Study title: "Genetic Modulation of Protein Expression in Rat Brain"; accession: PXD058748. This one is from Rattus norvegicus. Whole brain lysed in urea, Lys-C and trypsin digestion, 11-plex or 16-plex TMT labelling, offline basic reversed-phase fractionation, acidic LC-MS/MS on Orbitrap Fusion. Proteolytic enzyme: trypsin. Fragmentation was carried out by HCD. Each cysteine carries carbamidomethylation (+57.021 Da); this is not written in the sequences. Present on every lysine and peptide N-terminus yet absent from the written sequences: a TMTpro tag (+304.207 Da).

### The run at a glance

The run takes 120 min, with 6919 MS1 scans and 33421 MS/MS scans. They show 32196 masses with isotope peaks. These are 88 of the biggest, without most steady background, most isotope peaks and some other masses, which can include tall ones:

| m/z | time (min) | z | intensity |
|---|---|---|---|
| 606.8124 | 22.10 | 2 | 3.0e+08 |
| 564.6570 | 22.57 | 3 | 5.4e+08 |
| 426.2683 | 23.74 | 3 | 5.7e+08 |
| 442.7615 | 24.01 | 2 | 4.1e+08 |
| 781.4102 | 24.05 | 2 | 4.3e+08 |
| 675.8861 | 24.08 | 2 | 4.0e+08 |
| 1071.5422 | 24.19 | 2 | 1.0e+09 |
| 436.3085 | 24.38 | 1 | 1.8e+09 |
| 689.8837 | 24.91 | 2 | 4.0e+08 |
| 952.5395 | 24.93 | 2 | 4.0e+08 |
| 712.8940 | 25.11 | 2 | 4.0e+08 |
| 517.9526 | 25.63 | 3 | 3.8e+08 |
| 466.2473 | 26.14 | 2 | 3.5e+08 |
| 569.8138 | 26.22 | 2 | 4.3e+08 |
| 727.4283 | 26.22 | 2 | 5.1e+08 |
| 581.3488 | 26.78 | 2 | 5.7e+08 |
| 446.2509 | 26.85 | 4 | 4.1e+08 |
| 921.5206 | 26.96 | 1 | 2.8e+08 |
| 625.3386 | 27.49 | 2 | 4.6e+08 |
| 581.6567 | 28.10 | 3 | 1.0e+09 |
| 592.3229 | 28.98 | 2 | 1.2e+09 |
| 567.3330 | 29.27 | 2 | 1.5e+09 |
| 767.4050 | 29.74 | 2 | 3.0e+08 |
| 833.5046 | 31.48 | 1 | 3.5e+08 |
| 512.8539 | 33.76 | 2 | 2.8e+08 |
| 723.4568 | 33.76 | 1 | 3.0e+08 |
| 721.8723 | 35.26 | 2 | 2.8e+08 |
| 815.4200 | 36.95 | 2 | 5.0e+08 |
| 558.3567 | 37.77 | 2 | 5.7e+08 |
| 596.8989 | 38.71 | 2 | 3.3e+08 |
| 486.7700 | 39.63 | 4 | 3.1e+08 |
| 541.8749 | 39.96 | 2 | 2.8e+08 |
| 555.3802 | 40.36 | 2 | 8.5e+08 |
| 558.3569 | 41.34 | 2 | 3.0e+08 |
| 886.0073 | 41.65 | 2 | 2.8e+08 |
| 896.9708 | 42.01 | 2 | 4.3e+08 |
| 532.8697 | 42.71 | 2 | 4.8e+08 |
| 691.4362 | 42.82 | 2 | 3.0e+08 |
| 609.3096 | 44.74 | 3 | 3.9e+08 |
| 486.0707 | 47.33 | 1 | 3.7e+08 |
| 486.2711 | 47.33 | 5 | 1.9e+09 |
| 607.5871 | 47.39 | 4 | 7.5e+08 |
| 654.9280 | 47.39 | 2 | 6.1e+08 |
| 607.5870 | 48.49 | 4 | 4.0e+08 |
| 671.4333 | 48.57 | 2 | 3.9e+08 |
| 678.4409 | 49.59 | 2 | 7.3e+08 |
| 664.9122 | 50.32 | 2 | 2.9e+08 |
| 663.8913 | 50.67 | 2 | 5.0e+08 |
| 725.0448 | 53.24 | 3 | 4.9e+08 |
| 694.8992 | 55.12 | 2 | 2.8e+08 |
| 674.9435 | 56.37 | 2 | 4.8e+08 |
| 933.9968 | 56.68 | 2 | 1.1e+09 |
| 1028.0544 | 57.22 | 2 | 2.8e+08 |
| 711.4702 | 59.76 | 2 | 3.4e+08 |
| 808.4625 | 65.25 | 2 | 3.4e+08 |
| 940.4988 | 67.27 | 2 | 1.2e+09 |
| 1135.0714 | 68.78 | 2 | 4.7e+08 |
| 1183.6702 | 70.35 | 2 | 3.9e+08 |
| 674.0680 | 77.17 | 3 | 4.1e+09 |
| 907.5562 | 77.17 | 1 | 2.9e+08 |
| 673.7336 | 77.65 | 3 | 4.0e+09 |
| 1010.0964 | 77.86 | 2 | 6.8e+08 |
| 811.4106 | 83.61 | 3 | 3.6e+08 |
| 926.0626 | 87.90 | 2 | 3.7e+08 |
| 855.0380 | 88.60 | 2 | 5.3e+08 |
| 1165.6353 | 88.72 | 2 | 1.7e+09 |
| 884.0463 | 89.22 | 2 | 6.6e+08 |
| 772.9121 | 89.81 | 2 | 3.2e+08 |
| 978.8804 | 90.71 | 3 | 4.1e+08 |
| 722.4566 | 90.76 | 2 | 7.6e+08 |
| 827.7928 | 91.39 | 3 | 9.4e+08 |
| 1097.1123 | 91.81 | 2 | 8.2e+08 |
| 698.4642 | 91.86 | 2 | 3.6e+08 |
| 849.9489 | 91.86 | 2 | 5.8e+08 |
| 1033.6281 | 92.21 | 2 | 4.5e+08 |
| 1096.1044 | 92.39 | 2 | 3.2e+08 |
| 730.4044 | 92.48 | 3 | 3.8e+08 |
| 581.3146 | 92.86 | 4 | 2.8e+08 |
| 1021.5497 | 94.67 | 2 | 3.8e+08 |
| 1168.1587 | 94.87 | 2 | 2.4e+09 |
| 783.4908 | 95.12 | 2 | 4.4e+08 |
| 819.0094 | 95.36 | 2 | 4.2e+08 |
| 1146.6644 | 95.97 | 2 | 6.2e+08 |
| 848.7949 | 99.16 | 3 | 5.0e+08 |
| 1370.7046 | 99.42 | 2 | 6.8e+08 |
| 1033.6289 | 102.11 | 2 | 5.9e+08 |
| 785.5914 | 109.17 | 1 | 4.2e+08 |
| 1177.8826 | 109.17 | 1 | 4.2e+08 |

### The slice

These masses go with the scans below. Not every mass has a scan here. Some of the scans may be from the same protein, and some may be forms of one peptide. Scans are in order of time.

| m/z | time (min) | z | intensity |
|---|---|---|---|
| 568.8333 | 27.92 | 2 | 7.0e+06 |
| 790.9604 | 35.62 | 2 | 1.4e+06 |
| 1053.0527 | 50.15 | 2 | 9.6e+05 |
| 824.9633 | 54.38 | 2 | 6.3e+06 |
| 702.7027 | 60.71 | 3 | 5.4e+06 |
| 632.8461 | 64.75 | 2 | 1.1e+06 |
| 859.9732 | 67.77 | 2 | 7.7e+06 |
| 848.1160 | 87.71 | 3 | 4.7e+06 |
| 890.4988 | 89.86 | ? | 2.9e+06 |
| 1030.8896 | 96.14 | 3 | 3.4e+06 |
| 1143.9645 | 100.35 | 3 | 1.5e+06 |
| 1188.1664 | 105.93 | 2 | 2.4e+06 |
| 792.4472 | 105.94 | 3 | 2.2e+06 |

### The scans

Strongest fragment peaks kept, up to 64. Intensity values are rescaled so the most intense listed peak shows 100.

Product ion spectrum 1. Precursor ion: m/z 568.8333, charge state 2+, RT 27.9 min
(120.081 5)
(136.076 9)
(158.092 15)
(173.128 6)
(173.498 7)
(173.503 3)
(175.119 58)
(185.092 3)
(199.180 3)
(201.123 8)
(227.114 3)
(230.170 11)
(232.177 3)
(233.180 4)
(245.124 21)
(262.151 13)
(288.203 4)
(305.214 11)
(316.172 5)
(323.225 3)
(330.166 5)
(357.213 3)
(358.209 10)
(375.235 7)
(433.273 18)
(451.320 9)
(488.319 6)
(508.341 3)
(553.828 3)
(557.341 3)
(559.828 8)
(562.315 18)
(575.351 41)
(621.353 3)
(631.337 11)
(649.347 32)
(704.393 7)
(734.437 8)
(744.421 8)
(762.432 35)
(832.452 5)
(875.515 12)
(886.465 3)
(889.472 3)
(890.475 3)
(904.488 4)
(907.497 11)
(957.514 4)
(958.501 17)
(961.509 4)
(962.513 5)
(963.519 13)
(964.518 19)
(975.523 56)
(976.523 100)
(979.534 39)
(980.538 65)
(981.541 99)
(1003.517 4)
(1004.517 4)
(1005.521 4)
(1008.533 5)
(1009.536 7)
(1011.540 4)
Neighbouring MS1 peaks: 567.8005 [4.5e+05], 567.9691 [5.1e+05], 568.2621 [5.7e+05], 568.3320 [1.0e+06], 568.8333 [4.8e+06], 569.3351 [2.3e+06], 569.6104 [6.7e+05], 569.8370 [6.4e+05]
Peaks accounted for:
| m/z | ion |
|---|---|
| 175.119 | y1 +R |
| 262.151 | y2 +S |
| 375.235 | y3 +L |
| 488.319 | y4 +L |
| 575.351 | y5 +S |
| 704.393 | y6 +E |
| 433.273 | b1 +Q |
| 562.315 | b2 +E |
| 649.347 | b3 +S |
| 762.432 | b4 +L |
| 875.515 | b5 +L |
| 158.092 | y1-NH3 |
| 245.124 | y2-NH3 |
| 358.209 | y3-NH3 |
| 557.341 | y5-H2O |
| 631.337 | b3-H2O |
| 744.421 | b4-H2O |
| 621.353 | a3 |
| 734.437 | a4 |
| 559.828 | precursor-H2O^2 |
| 330.166 | int. ESL |
| 305.214 | whole tag |
Likeliest peptide: QESLLSR
Probability: 95%
Other possibilities: QESILSR (5%)
From: Spectrin alpha chain, erythrocytic 1 (Spta1, D4A678)

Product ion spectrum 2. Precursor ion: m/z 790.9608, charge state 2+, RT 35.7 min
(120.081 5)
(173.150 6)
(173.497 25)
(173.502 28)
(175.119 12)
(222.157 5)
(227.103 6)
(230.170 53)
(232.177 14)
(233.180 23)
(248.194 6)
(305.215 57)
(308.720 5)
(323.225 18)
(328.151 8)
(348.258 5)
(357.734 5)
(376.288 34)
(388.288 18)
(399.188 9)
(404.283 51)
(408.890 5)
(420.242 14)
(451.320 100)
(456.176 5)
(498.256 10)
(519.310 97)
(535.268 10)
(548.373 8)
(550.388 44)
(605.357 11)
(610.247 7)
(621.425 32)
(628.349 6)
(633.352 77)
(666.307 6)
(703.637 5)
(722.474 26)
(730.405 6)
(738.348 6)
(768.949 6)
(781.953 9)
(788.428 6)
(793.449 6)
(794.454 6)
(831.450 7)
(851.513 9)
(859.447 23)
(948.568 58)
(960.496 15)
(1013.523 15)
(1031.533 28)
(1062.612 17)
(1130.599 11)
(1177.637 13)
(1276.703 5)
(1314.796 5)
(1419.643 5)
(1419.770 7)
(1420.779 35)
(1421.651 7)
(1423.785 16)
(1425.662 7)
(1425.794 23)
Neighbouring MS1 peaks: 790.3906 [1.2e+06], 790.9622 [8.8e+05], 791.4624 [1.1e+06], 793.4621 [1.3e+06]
Peaks accounted for:
| m/z | ion |
|---|---|
| 451.320 | y1 +K |
| 550.388 | y2 +V |
| 621.425 | y3 +A |
| 722.474 | y4 +T |
| 851.513 | y5 +E |
| 948.568 | y6 +P |
| 1062.612 | y7 +N |
| 1177.637 | y8 +D |
| 404.283 | b1 +V |
| 519.310 | b2 +D |
| 633.352 | b3 +N |
| 730.405 | b4 +P |
| 859.447 | b5 +E |
| 960.496 | b6 +T |
| 1031.533 | b7 +A |
| 1130.599 | b8 +V |
| 1013.523 | b7-H2O |
| 376.288 | a1 |
| 605.357 | a3 |
| 831.450 | a5 |
| 781.953 | precursor-H2O^2 |
| 227.103 | int. PE |
| 328.151 | int. PET |
| 399.188 | int. PETA |
| 456.176 | int. DNPE |
| 498.256 | int. PETAV |
| 305.215 | whole tag |
Likeliest peptide: VDNPETAVK
Probability: 99%
Other possibilities: none
From: Acyl-CoA dehydrogenase family, member 10 (Acad10, A0ABZ3NNP8)

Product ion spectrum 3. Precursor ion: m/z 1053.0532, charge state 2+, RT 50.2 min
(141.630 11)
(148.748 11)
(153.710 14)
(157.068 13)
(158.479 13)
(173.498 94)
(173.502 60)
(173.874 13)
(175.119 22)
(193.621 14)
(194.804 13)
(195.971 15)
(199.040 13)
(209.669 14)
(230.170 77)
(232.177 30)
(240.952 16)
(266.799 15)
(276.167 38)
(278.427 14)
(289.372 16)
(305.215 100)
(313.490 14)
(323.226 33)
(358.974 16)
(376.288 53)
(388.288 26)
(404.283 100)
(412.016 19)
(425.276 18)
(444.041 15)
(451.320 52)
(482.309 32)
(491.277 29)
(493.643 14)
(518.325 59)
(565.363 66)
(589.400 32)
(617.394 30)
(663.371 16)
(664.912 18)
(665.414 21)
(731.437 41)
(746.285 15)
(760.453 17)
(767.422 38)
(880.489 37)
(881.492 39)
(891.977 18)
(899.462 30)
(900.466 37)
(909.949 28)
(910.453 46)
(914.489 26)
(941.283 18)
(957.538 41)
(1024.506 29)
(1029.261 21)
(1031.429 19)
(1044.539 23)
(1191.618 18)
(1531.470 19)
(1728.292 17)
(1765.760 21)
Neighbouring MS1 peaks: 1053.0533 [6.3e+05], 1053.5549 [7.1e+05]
Peaks accounted for:
| m/z | ion |
|---|---|
| 451.320 | y1 +K |
| 565.363 | y2 +N |
| 767.422 | y4 +SD |
| 914.489 | y5 +F |
| 404.283 | b1 +V |
| 518.325 | b2 +N |
| 617.394 | b3 +V |
| 731.437 | b4 +N |
| 1191.618 | b8 |
| 376.288 | a1 |
| 589.400 | a3 |
| 1044.539 | precursor-NH3^2 |
| 305.215 | whole tag |
Likeliest peptide: VNVNTEETFSDNK
Probability: 99%
Other possibilities: none
From: Adenomatous polyposis coli protein (Apc, P70478)

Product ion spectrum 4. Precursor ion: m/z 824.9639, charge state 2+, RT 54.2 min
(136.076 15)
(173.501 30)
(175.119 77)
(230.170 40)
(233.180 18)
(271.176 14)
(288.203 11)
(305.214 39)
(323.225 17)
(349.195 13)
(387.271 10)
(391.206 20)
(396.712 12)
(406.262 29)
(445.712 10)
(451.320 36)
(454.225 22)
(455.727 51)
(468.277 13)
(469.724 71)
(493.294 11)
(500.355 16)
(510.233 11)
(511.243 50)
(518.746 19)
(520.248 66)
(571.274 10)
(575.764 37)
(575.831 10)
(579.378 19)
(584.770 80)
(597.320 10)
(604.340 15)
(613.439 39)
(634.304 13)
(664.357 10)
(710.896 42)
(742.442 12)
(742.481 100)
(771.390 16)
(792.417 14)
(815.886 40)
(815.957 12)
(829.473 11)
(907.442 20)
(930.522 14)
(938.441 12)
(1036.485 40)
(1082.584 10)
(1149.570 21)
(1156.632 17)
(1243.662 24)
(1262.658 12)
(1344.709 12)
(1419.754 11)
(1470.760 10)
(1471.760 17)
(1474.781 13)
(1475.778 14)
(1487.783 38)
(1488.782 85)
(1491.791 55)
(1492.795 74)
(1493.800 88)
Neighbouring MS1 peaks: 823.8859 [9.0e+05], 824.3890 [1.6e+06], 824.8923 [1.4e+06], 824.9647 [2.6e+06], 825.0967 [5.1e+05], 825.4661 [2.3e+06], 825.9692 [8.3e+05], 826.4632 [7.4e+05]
Peaks accounted for:
| m/z | ion |
|---|---|
| 175.119 | y1 +R |
| 288.203 | y2 +I |
| 387.271 | y3 +V |
| 500.355 | y4 +L |
| 613.439 | y5 +I |
| 742.481 | y6 +E |
| 1156.632 | y10 |
| 1243.662 | y11 +S |
| 406.262 | b1 +T |
| 493.294 | b2 +S |
| 664.357 | b4 +GN |
| 792.417 | b5 +Q |
| 907.442 | b6 +D |
| 1036.485 | b7 +E |
| 1149.570 | b8 +I |
| 1262.658 | b9 +L |
| 271.176 | y2-NH3 |
| 1082.584 | y9-NH3 |
| 815.957 | precursor-H2O^2 |
| 305.214 | whole tag |
Likeliest peptide: TSGNQDEILVIR
Probability: 99%
Other possibilities: none
From: Dynamin-1 (Dnm1, P21575)

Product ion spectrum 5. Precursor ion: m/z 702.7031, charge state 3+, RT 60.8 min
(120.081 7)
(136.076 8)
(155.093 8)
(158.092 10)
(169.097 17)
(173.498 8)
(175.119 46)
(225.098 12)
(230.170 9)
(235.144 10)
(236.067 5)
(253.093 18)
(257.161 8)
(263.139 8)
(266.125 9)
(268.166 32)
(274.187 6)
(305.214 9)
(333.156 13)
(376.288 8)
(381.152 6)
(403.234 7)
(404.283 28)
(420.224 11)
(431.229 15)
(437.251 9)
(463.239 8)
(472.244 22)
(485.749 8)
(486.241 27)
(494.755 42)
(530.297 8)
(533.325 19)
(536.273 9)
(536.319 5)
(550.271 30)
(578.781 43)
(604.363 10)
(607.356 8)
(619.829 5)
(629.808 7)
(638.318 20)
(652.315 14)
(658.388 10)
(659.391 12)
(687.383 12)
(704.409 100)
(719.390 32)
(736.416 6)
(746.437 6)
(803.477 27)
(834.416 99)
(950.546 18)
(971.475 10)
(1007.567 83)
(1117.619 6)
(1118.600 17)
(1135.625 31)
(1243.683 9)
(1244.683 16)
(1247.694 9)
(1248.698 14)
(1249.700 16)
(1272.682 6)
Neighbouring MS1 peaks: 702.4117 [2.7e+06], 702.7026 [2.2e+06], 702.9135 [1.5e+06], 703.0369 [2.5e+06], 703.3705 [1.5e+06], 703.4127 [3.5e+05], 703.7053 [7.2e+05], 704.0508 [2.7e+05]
Peaks accounted for:
| m/z | ion |
|---|---|
| 175.119 | y1 +R |
| 274.187 | y2 +V |
| 437.251 | y3 +Y |
| 536.319 | y4 +V |
| 607.356 | y5 +A |
| 704.409 | y6 +P |
| 803.477 | y7 +V |
| 950.546 | y8 +F |
| 1007.567 | y9 +G |
| 1135.625 | y10 +Q |
| 1272.682 | y11 +H |
| 404.283 | b1 +V |
| 533.325 | b2 +E |
| 604.363 | b3 +A |
| 719.390 | b4 +D |
| 834.416 | b5 +D |
| 971.475 | b6 +H |
| 486.241 | b6^2 |
| 550.271 | b7^2 +Q |
| 578.781 | b8^2 +G |
| 652.315 | b9^2 +F |
| 158.092 | y1-NH3 |
| 257.161 | y2-NH3 |
| 420.224 | y3-NH3 |
| 687.383 | y6-NH3 |
| 1118.600 | y10-NH3 |
| 376.288 | a1 |
| 169.097 | int. PA |
| 225.098 | int. DH-CO |
| 235.144 | int. VY-CO |
| 253.093 | int. DH |
| 263.139 | int. VY |
| 266.125 | int. HQ |
| 268.166 | int. VPA |
| 333.156 | int. QGF |
| 381.152 | int. DHQ |
| 431.229 | int. PAVY |
| 530.297 | int. PAVYV |
| 120.081 | imm. F |
| 136.076 | imm. Y |
| 305.214 | whole tag |
Likeliest peptide: VEADDHQGFVPAVYVR
Probability: 99%
Other possibilities: none
From: Spectrin alpha chain, erythrocytic 1 (Spta1, D4A678)

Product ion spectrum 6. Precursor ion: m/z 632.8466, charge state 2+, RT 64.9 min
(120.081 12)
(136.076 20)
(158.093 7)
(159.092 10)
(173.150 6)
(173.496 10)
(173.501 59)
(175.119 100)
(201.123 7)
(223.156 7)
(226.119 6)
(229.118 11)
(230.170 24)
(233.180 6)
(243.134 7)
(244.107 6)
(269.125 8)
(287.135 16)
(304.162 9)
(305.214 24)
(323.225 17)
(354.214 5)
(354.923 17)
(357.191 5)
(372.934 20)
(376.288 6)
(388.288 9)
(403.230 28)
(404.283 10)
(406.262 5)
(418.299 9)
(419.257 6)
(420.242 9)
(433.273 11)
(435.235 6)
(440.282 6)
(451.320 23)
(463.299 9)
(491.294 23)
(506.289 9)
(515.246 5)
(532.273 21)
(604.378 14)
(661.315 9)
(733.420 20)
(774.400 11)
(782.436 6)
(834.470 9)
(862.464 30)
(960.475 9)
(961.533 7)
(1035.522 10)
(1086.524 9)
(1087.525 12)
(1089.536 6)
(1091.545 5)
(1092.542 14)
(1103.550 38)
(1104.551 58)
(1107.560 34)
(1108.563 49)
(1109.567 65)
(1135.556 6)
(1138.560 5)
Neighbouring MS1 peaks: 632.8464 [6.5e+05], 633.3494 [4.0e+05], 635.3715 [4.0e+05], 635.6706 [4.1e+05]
Peaks accounted for:
| m/z | ion |
|---|---|
| 175.119 | y1 +R |
| 304.162 | y2 +E |
| 403.230 | y3 +V |
| 532.273 | y4 +E |
| 661.315 | y5 +E |
| 774.400 | y6 +L |
| 491.294 | b1 +W |
| 604.378 | b2 +L |
| 733.420 | b3 +E |
| 862.464 | b4 +E |
| 961.533 | b5 +V |
| 158.093 | y1-NH3 |
| 287.135 | y2-NH3 |
| 515.246 | y4-NH3 |
| 463.299 | a1 |
| 834.470 | a4 |
| 159.092 | imm. W |
| 305.214 | whole tag |
Likeliest peptide: WLEEVER
Probability: 99%
Other possibilities: none
From: Spectrin alpha chain, erythrocytic 1 (Spta1, D4A678)

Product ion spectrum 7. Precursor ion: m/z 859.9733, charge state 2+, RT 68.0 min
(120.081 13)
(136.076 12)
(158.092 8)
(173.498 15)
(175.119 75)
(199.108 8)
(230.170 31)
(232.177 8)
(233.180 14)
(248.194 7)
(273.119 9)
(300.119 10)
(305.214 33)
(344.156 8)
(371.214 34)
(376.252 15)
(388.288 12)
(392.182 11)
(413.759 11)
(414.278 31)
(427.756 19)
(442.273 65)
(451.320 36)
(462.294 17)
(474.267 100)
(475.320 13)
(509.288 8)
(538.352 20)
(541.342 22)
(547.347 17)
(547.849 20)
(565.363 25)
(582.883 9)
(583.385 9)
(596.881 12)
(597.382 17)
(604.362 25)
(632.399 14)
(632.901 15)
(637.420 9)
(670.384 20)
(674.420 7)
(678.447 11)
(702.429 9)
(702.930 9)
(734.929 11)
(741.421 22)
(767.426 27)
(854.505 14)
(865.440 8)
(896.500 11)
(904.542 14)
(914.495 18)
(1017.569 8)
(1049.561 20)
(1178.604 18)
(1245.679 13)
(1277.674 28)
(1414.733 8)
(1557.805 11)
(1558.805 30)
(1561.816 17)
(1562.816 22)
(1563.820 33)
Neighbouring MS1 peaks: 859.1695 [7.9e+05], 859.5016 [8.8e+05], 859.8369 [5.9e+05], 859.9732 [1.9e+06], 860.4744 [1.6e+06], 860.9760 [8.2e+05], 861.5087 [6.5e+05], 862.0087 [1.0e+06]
Peaks accounted for:
| m/z | ion |
|---|---|
| 175.119 | y1 +R |
| 474.267 | y4 +IAD |
| 865.440 | y7 +YID |
| 1049.561 | y9 +AI |
| 1178.604 | y10 +E |
| 1277.674 | y11 +V |
| 442.273 | b1 +H |
| 541.342 | b2 +V |
| 670.384 | b3 +E |
| 741.421 | b4 +A |
| 854.505 | b5 +I |
| 1017.569 | b6 +Y |
| 509.288 | b6^2 |
| 1245.679 | b8 +ID |
| 158.092 | y1-NH3 |
| 273.119 | y2-NH3 |
| 344.156 | y3-NH3 |
| 414.278 | a1 |
| 392.182 | int. YID |
| 136.076 | imm. Y |
| 305.214 | whole tag |
Likeliest peptide: HVEAIYIDIADR
Probability: 99%
Other possibilities: none
From: Phosphatidylinositol transfer protein alpha isoform (Pitpna, P16446)

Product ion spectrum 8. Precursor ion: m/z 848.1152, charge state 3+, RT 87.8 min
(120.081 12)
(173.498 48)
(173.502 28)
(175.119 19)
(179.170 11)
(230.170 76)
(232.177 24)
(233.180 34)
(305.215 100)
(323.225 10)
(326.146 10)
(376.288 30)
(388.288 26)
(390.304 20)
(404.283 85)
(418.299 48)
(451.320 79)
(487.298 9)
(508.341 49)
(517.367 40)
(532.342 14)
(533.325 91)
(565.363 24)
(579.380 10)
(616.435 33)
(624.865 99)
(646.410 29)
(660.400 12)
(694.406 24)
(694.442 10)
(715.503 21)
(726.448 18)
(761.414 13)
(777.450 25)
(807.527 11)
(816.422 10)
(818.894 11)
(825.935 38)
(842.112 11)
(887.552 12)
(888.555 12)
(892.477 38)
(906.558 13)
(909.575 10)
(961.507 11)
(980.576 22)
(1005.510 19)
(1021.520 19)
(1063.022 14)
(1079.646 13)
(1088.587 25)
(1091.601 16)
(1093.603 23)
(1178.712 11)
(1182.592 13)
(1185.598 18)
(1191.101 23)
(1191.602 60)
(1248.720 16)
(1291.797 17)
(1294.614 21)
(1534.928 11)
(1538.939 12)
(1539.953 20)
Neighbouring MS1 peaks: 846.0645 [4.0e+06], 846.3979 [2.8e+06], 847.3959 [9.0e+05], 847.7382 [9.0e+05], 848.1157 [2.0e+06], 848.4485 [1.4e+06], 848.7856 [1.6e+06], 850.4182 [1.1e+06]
Peaks accounted for:
| m/z | ion |
|---|---|
| 451.320 | y1 +K |
| 565.363 | y2 +N |
| 694.406 | y3 +E |
| 906.558 | y5 +VL |
| 1248.720 | y8 +ARD |
| 624.865 | y8^2 |
| 761.414 | y11^2 +GTD |
| 825.935 | y12^2 +E |
| 1005.510 | y15^2 +LMD |
| 1063.022 | y16^2 +D |
| 418.299 | b1 +L |
| 533.325 | b2 +D |
| 646.410 | b3 +L |
| 777.450 | b4 +M |
| 892.477 | b5 +D |
| 1021.520 | b6 +E |
| 1294.614 | b9 +GTD |
| 818.894 | b12^2 +ARD |
| 888.555 | y5-H2O |
| 390.304 | a1 |
| 842.112 | precursor-H2O^3 |
| 305.215 | whole tag |
Likeliest peptide: LDLMDEGTDARDVLENK
Probability: 99%
Other possibilities: none
From: Dynamin-1 (Dnm1, P21575) (or a close relative)

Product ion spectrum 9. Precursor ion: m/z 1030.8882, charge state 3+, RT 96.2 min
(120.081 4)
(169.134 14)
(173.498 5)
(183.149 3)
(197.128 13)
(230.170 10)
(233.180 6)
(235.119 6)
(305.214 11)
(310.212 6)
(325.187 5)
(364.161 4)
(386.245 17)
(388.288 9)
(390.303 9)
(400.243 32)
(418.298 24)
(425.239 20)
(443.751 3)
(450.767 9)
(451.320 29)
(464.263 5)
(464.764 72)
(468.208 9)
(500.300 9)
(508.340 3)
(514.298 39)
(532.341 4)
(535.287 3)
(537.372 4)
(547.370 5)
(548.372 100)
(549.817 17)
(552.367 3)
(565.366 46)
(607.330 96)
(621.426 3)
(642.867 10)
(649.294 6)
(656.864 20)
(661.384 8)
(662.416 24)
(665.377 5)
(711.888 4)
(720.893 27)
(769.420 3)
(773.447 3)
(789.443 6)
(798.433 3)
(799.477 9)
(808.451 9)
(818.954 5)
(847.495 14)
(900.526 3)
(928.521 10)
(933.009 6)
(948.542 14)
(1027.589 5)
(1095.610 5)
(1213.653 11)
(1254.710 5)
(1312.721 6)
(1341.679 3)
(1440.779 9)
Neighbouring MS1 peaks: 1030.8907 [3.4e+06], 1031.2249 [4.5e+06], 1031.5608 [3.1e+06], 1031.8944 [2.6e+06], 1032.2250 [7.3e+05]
Peaks accounted for:
| m/z | ion |
|---|---|
| 451.320 | y1 +K |
| 548.372 | y2 +P |
| 847.495 | y5 +GQN |
| 948.542 | y6 +T |
| 1095.610 | y7 +F |
| 1341.679 | y9 +DM |
| 418.298 | b1 +L |
| 565.366 | b2 +F |
| 662.416 | b3 +P |
| 799.477 | b4 +H |
| 400.243 | b4^2 |
| 928.521 | b5 +E |
| 464.764 | b5^2 |
| 1027.589 | b6 +V |
| 514.298 | b6^2 |
| 549.817 | b7^2 +A |
| 1213.653 | b8 +D |
| 607.330 | b8^2 |
| 1312.721 | b9 +V |
| 656.864 | b9^2 |
| 1440.779 | b10 +Q |
| 720.893 | b10^2 |
| 769.420 | b11^2 +P |
| 818.954 | b12^2 +V |
| 933.009 | b14^2 +LD |
| 773.447 | y4-NH3 |
| 711.888 | b10-H2O^2 |
| 390.303 | a1 |
| 537.372 | a2 |
| 900.526 | a5 |
| 169.134 | int. PV-CO |
| 197.128 | int. PV |
| 235.119 | int. PH |
| 310.212 | int. PVL |
| 325.187 | int. VQP |
| 364.161 | int. PHE |
| 425.239 | int. PVLD |
| 649.294 | int. PHEVAD |
| 120.081 | imm. F |
| 305.214 | whole tag |
Likeliest peptide: LFPHEVADVQPVLDMFTGQNPK
Probability: 99%
Other possibilities: none
From: Tubulin-specific chaperone D (Tbcd, A0A8I5ZJB6)

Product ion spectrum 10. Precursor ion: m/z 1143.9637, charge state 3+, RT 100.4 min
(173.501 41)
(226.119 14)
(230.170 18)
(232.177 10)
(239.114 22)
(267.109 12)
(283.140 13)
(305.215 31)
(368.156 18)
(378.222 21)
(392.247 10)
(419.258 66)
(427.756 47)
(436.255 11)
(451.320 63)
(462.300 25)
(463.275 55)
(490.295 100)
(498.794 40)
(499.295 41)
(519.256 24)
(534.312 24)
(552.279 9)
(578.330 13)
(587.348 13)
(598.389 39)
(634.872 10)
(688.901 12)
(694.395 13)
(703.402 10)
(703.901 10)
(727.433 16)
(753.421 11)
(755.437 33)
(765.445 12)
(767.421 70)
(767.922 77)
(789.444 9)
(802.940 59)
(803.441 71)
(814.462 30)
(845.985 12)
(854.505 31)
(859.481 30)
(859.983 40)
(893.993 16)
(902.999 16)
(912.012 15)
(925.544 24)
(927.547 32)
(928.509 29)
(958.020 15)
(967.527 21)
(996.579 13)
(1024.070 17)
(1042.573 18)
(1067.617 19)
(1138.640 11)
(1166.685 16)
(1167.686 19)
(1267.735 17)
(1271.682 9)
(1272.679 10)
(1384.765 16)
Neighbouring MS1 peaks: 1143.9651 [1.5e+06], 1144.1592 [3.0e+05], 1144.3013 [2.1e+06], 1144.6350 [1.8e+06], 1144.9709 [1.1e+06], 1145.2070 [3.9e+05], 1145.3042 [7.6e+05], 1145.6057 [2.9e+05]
Peaks accounted for:
| m/z | ion |
|---|---|
| 451.320 | y1 +K |
| 598.389 | y2 +F |
| 727.433 | y3 +E |
| 814.462 | y4 +S |
| 927.547 | y5 +L |
| 1042.573 | y6 +D |
| 1271.682 | y8 +QT |
| 1384.765 | y9 +L |
| 419.258 | b1 +N |
| 490.295 | b2 +A |
| 587.348 | b3 +P |
| 755.437 | b5 +PA |
| 854.505 | b6 +V |
| 925.544 | b7 +A |
| 996.579 | b8 +A |
| 1067.617 | b9 +A |
| 1166.685 | b10 +V |
| 1267.735 | b11 +T |
| 767.421 | b13^2 +HE |
| 802.940 | b14^2 +A |
| 859.481 | b15^2 +I |
| 902.999 | b16^2 +S |
| 893.993 | b16-H2O^2 |
| 958.020 | b17-H2O^2 |
| 462.300 | a2 |
| 239.114 | int. TH |
| 267.109 | int. HE |
| 368.156 | int. THE |
| 436.255 | int. PPAVA |
| 305.215 | whole tag |
| 767.922 | b13^2 iso1 |
| 803.441 | b14^2 iso1 |
| 859.983 | b15^2 iso1 |
| 1167.686 | b10 iso1 |
| 1272.679 | y8 iso1 |
Likeliest peptide: NAPPAVAAAVTHEAISQLLQTDLSEFK
Probability: 99%
Other possibilities: none
From: Protein phosphatase 1F (Ppm1f, Q9WVR7)

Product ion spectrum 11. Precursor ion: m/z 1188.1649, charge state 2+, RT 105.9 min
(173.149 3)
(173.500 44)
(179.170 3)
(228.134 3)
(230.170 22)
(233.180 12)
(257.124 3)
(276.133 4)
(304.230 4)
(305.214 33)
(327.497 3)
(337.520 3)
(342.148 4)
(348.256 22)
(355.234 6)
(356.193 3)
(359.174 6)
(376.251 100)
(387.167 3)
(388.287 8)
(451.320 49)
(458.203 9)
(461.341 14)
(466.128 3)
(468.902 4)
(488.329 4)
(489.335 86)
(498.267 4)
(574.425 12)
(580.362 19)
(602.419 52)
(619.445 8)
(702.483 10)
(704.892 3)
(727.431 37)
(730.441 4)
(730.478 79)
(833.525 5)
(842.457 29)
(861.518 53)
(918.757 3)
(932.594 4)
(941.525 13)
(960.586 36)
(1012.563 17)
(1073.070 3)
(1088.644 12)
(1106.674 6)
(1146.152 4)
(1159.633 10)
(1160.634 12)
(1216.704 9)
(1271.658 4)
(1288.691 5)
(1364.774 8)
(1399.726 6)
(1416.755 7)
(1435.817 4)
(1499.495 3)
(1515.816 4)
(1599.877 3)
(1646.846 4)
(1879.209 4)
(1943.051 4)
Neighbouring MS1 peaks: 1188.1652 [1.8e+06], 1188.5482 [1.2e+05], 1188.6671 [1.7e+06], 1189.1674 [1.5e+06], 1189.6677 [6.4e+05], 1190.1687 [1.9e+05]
Peaks accounted for:
| m/z | ion |
|---|---|
| 451.320 | y1 +K |
| 580.362 | y2 +E |
| 727.431 | y3 +F |
| 842.457 | y4 +D |
| 941.525 | y5 +V |
| 1012.563 | y6 +A |
| 1159.633 | y7 +F |
| 376.251 | b1 +A |
| 489.335 | b2 +L |
| 602.419 | b3 +L |
| 730.478 | b4 +Q |
| 861.518 | b5 +M |
| 960.586 | b6 +V |
| 1088.644 | b7 +Q |
| 1216.704 | b8 +Q |
| 348.256 | a1 |
| 461.341 | a2 |
| 574.425 | a3 |
| 702.483 | a4 |
| 833.525 | a5 |
| 932.594 | a6 |
| 228.134 | int. VQ |
| 257.124 | int. QQ |
| 276.133 | int. QF |
| 355.234 | int. LLQ |
| 356.193 | int. VQQ |
| 359.174 | int. QMV |
| 305.214 | whole tag |
| 1160.634 | y7 iso1 |
Likeliest peptide: ALLQMVQQFAVDFEK
Probability: 99%
Other possibilities: none
From: Dynamin-1 (Dnm1, P21575) (or a close relative)

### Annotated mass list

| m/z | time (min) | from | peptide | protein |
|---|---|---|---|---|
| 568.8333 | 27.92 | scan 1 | QESLLSR | Spta1 |
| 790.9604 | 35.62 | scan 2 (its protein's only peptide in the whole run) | VDNPETAVK | Acad10 (rests on one peptide) |
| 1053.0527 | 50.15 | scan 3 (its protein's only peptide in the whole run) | VNVNTEETFSDNK | Apc (rests on one peptide) |
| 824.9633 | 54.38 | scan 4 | TSGNQDEILVIR | Dnm1 |
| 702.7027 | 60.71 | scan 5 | VEADDHQGFVPAVYVR | Spta1 |
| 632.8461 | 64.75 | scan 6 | WLEEVER | Spta1 |
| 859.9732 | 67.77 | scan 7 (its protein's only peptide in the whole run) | HVEAIYIDIADR | Pitpna (rests on one peptide) |
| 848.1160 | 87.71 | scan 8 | LDLMDEGTDARDVLENK | Dnm1 (or a close relative) |
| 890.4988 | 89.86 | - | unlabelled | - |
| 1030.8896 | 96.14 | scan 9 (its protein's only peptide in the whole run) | LFPHEVADVQPVLDMFTGQNPK | Tbcd (rests on one peptide) |
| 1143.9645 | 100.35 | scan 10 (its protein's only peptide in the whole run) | NAPPAVAAAVTHEAISQLLQTDLSEFK | Ppm1f (rests on one peptide) |
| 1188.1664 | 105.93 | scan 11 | ALLQMVQQFAVDFEK | Dnm1 (or a close relative) |
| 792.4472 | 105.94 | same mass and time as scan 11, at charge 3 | ALLQMVQQFAVDFEK | Dnm1 (or a close relative) |

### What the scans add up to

- Scans 1, 5 and 6: 3 peptides of Spectrin alpha chain, erythrocytic 1 (Spta1, D4A678). These scans cover residues 700-706, 766-772 and 1015-1030 of its 2415 residues.
- Scans 4, 8 and 11: 3 peptides of Dynamin-1 (Dnm1, P21575). These scans cover residues 207-223, 328-342 and 511-522 of its 864 residues. 2 of the peptides could also come from a close relative.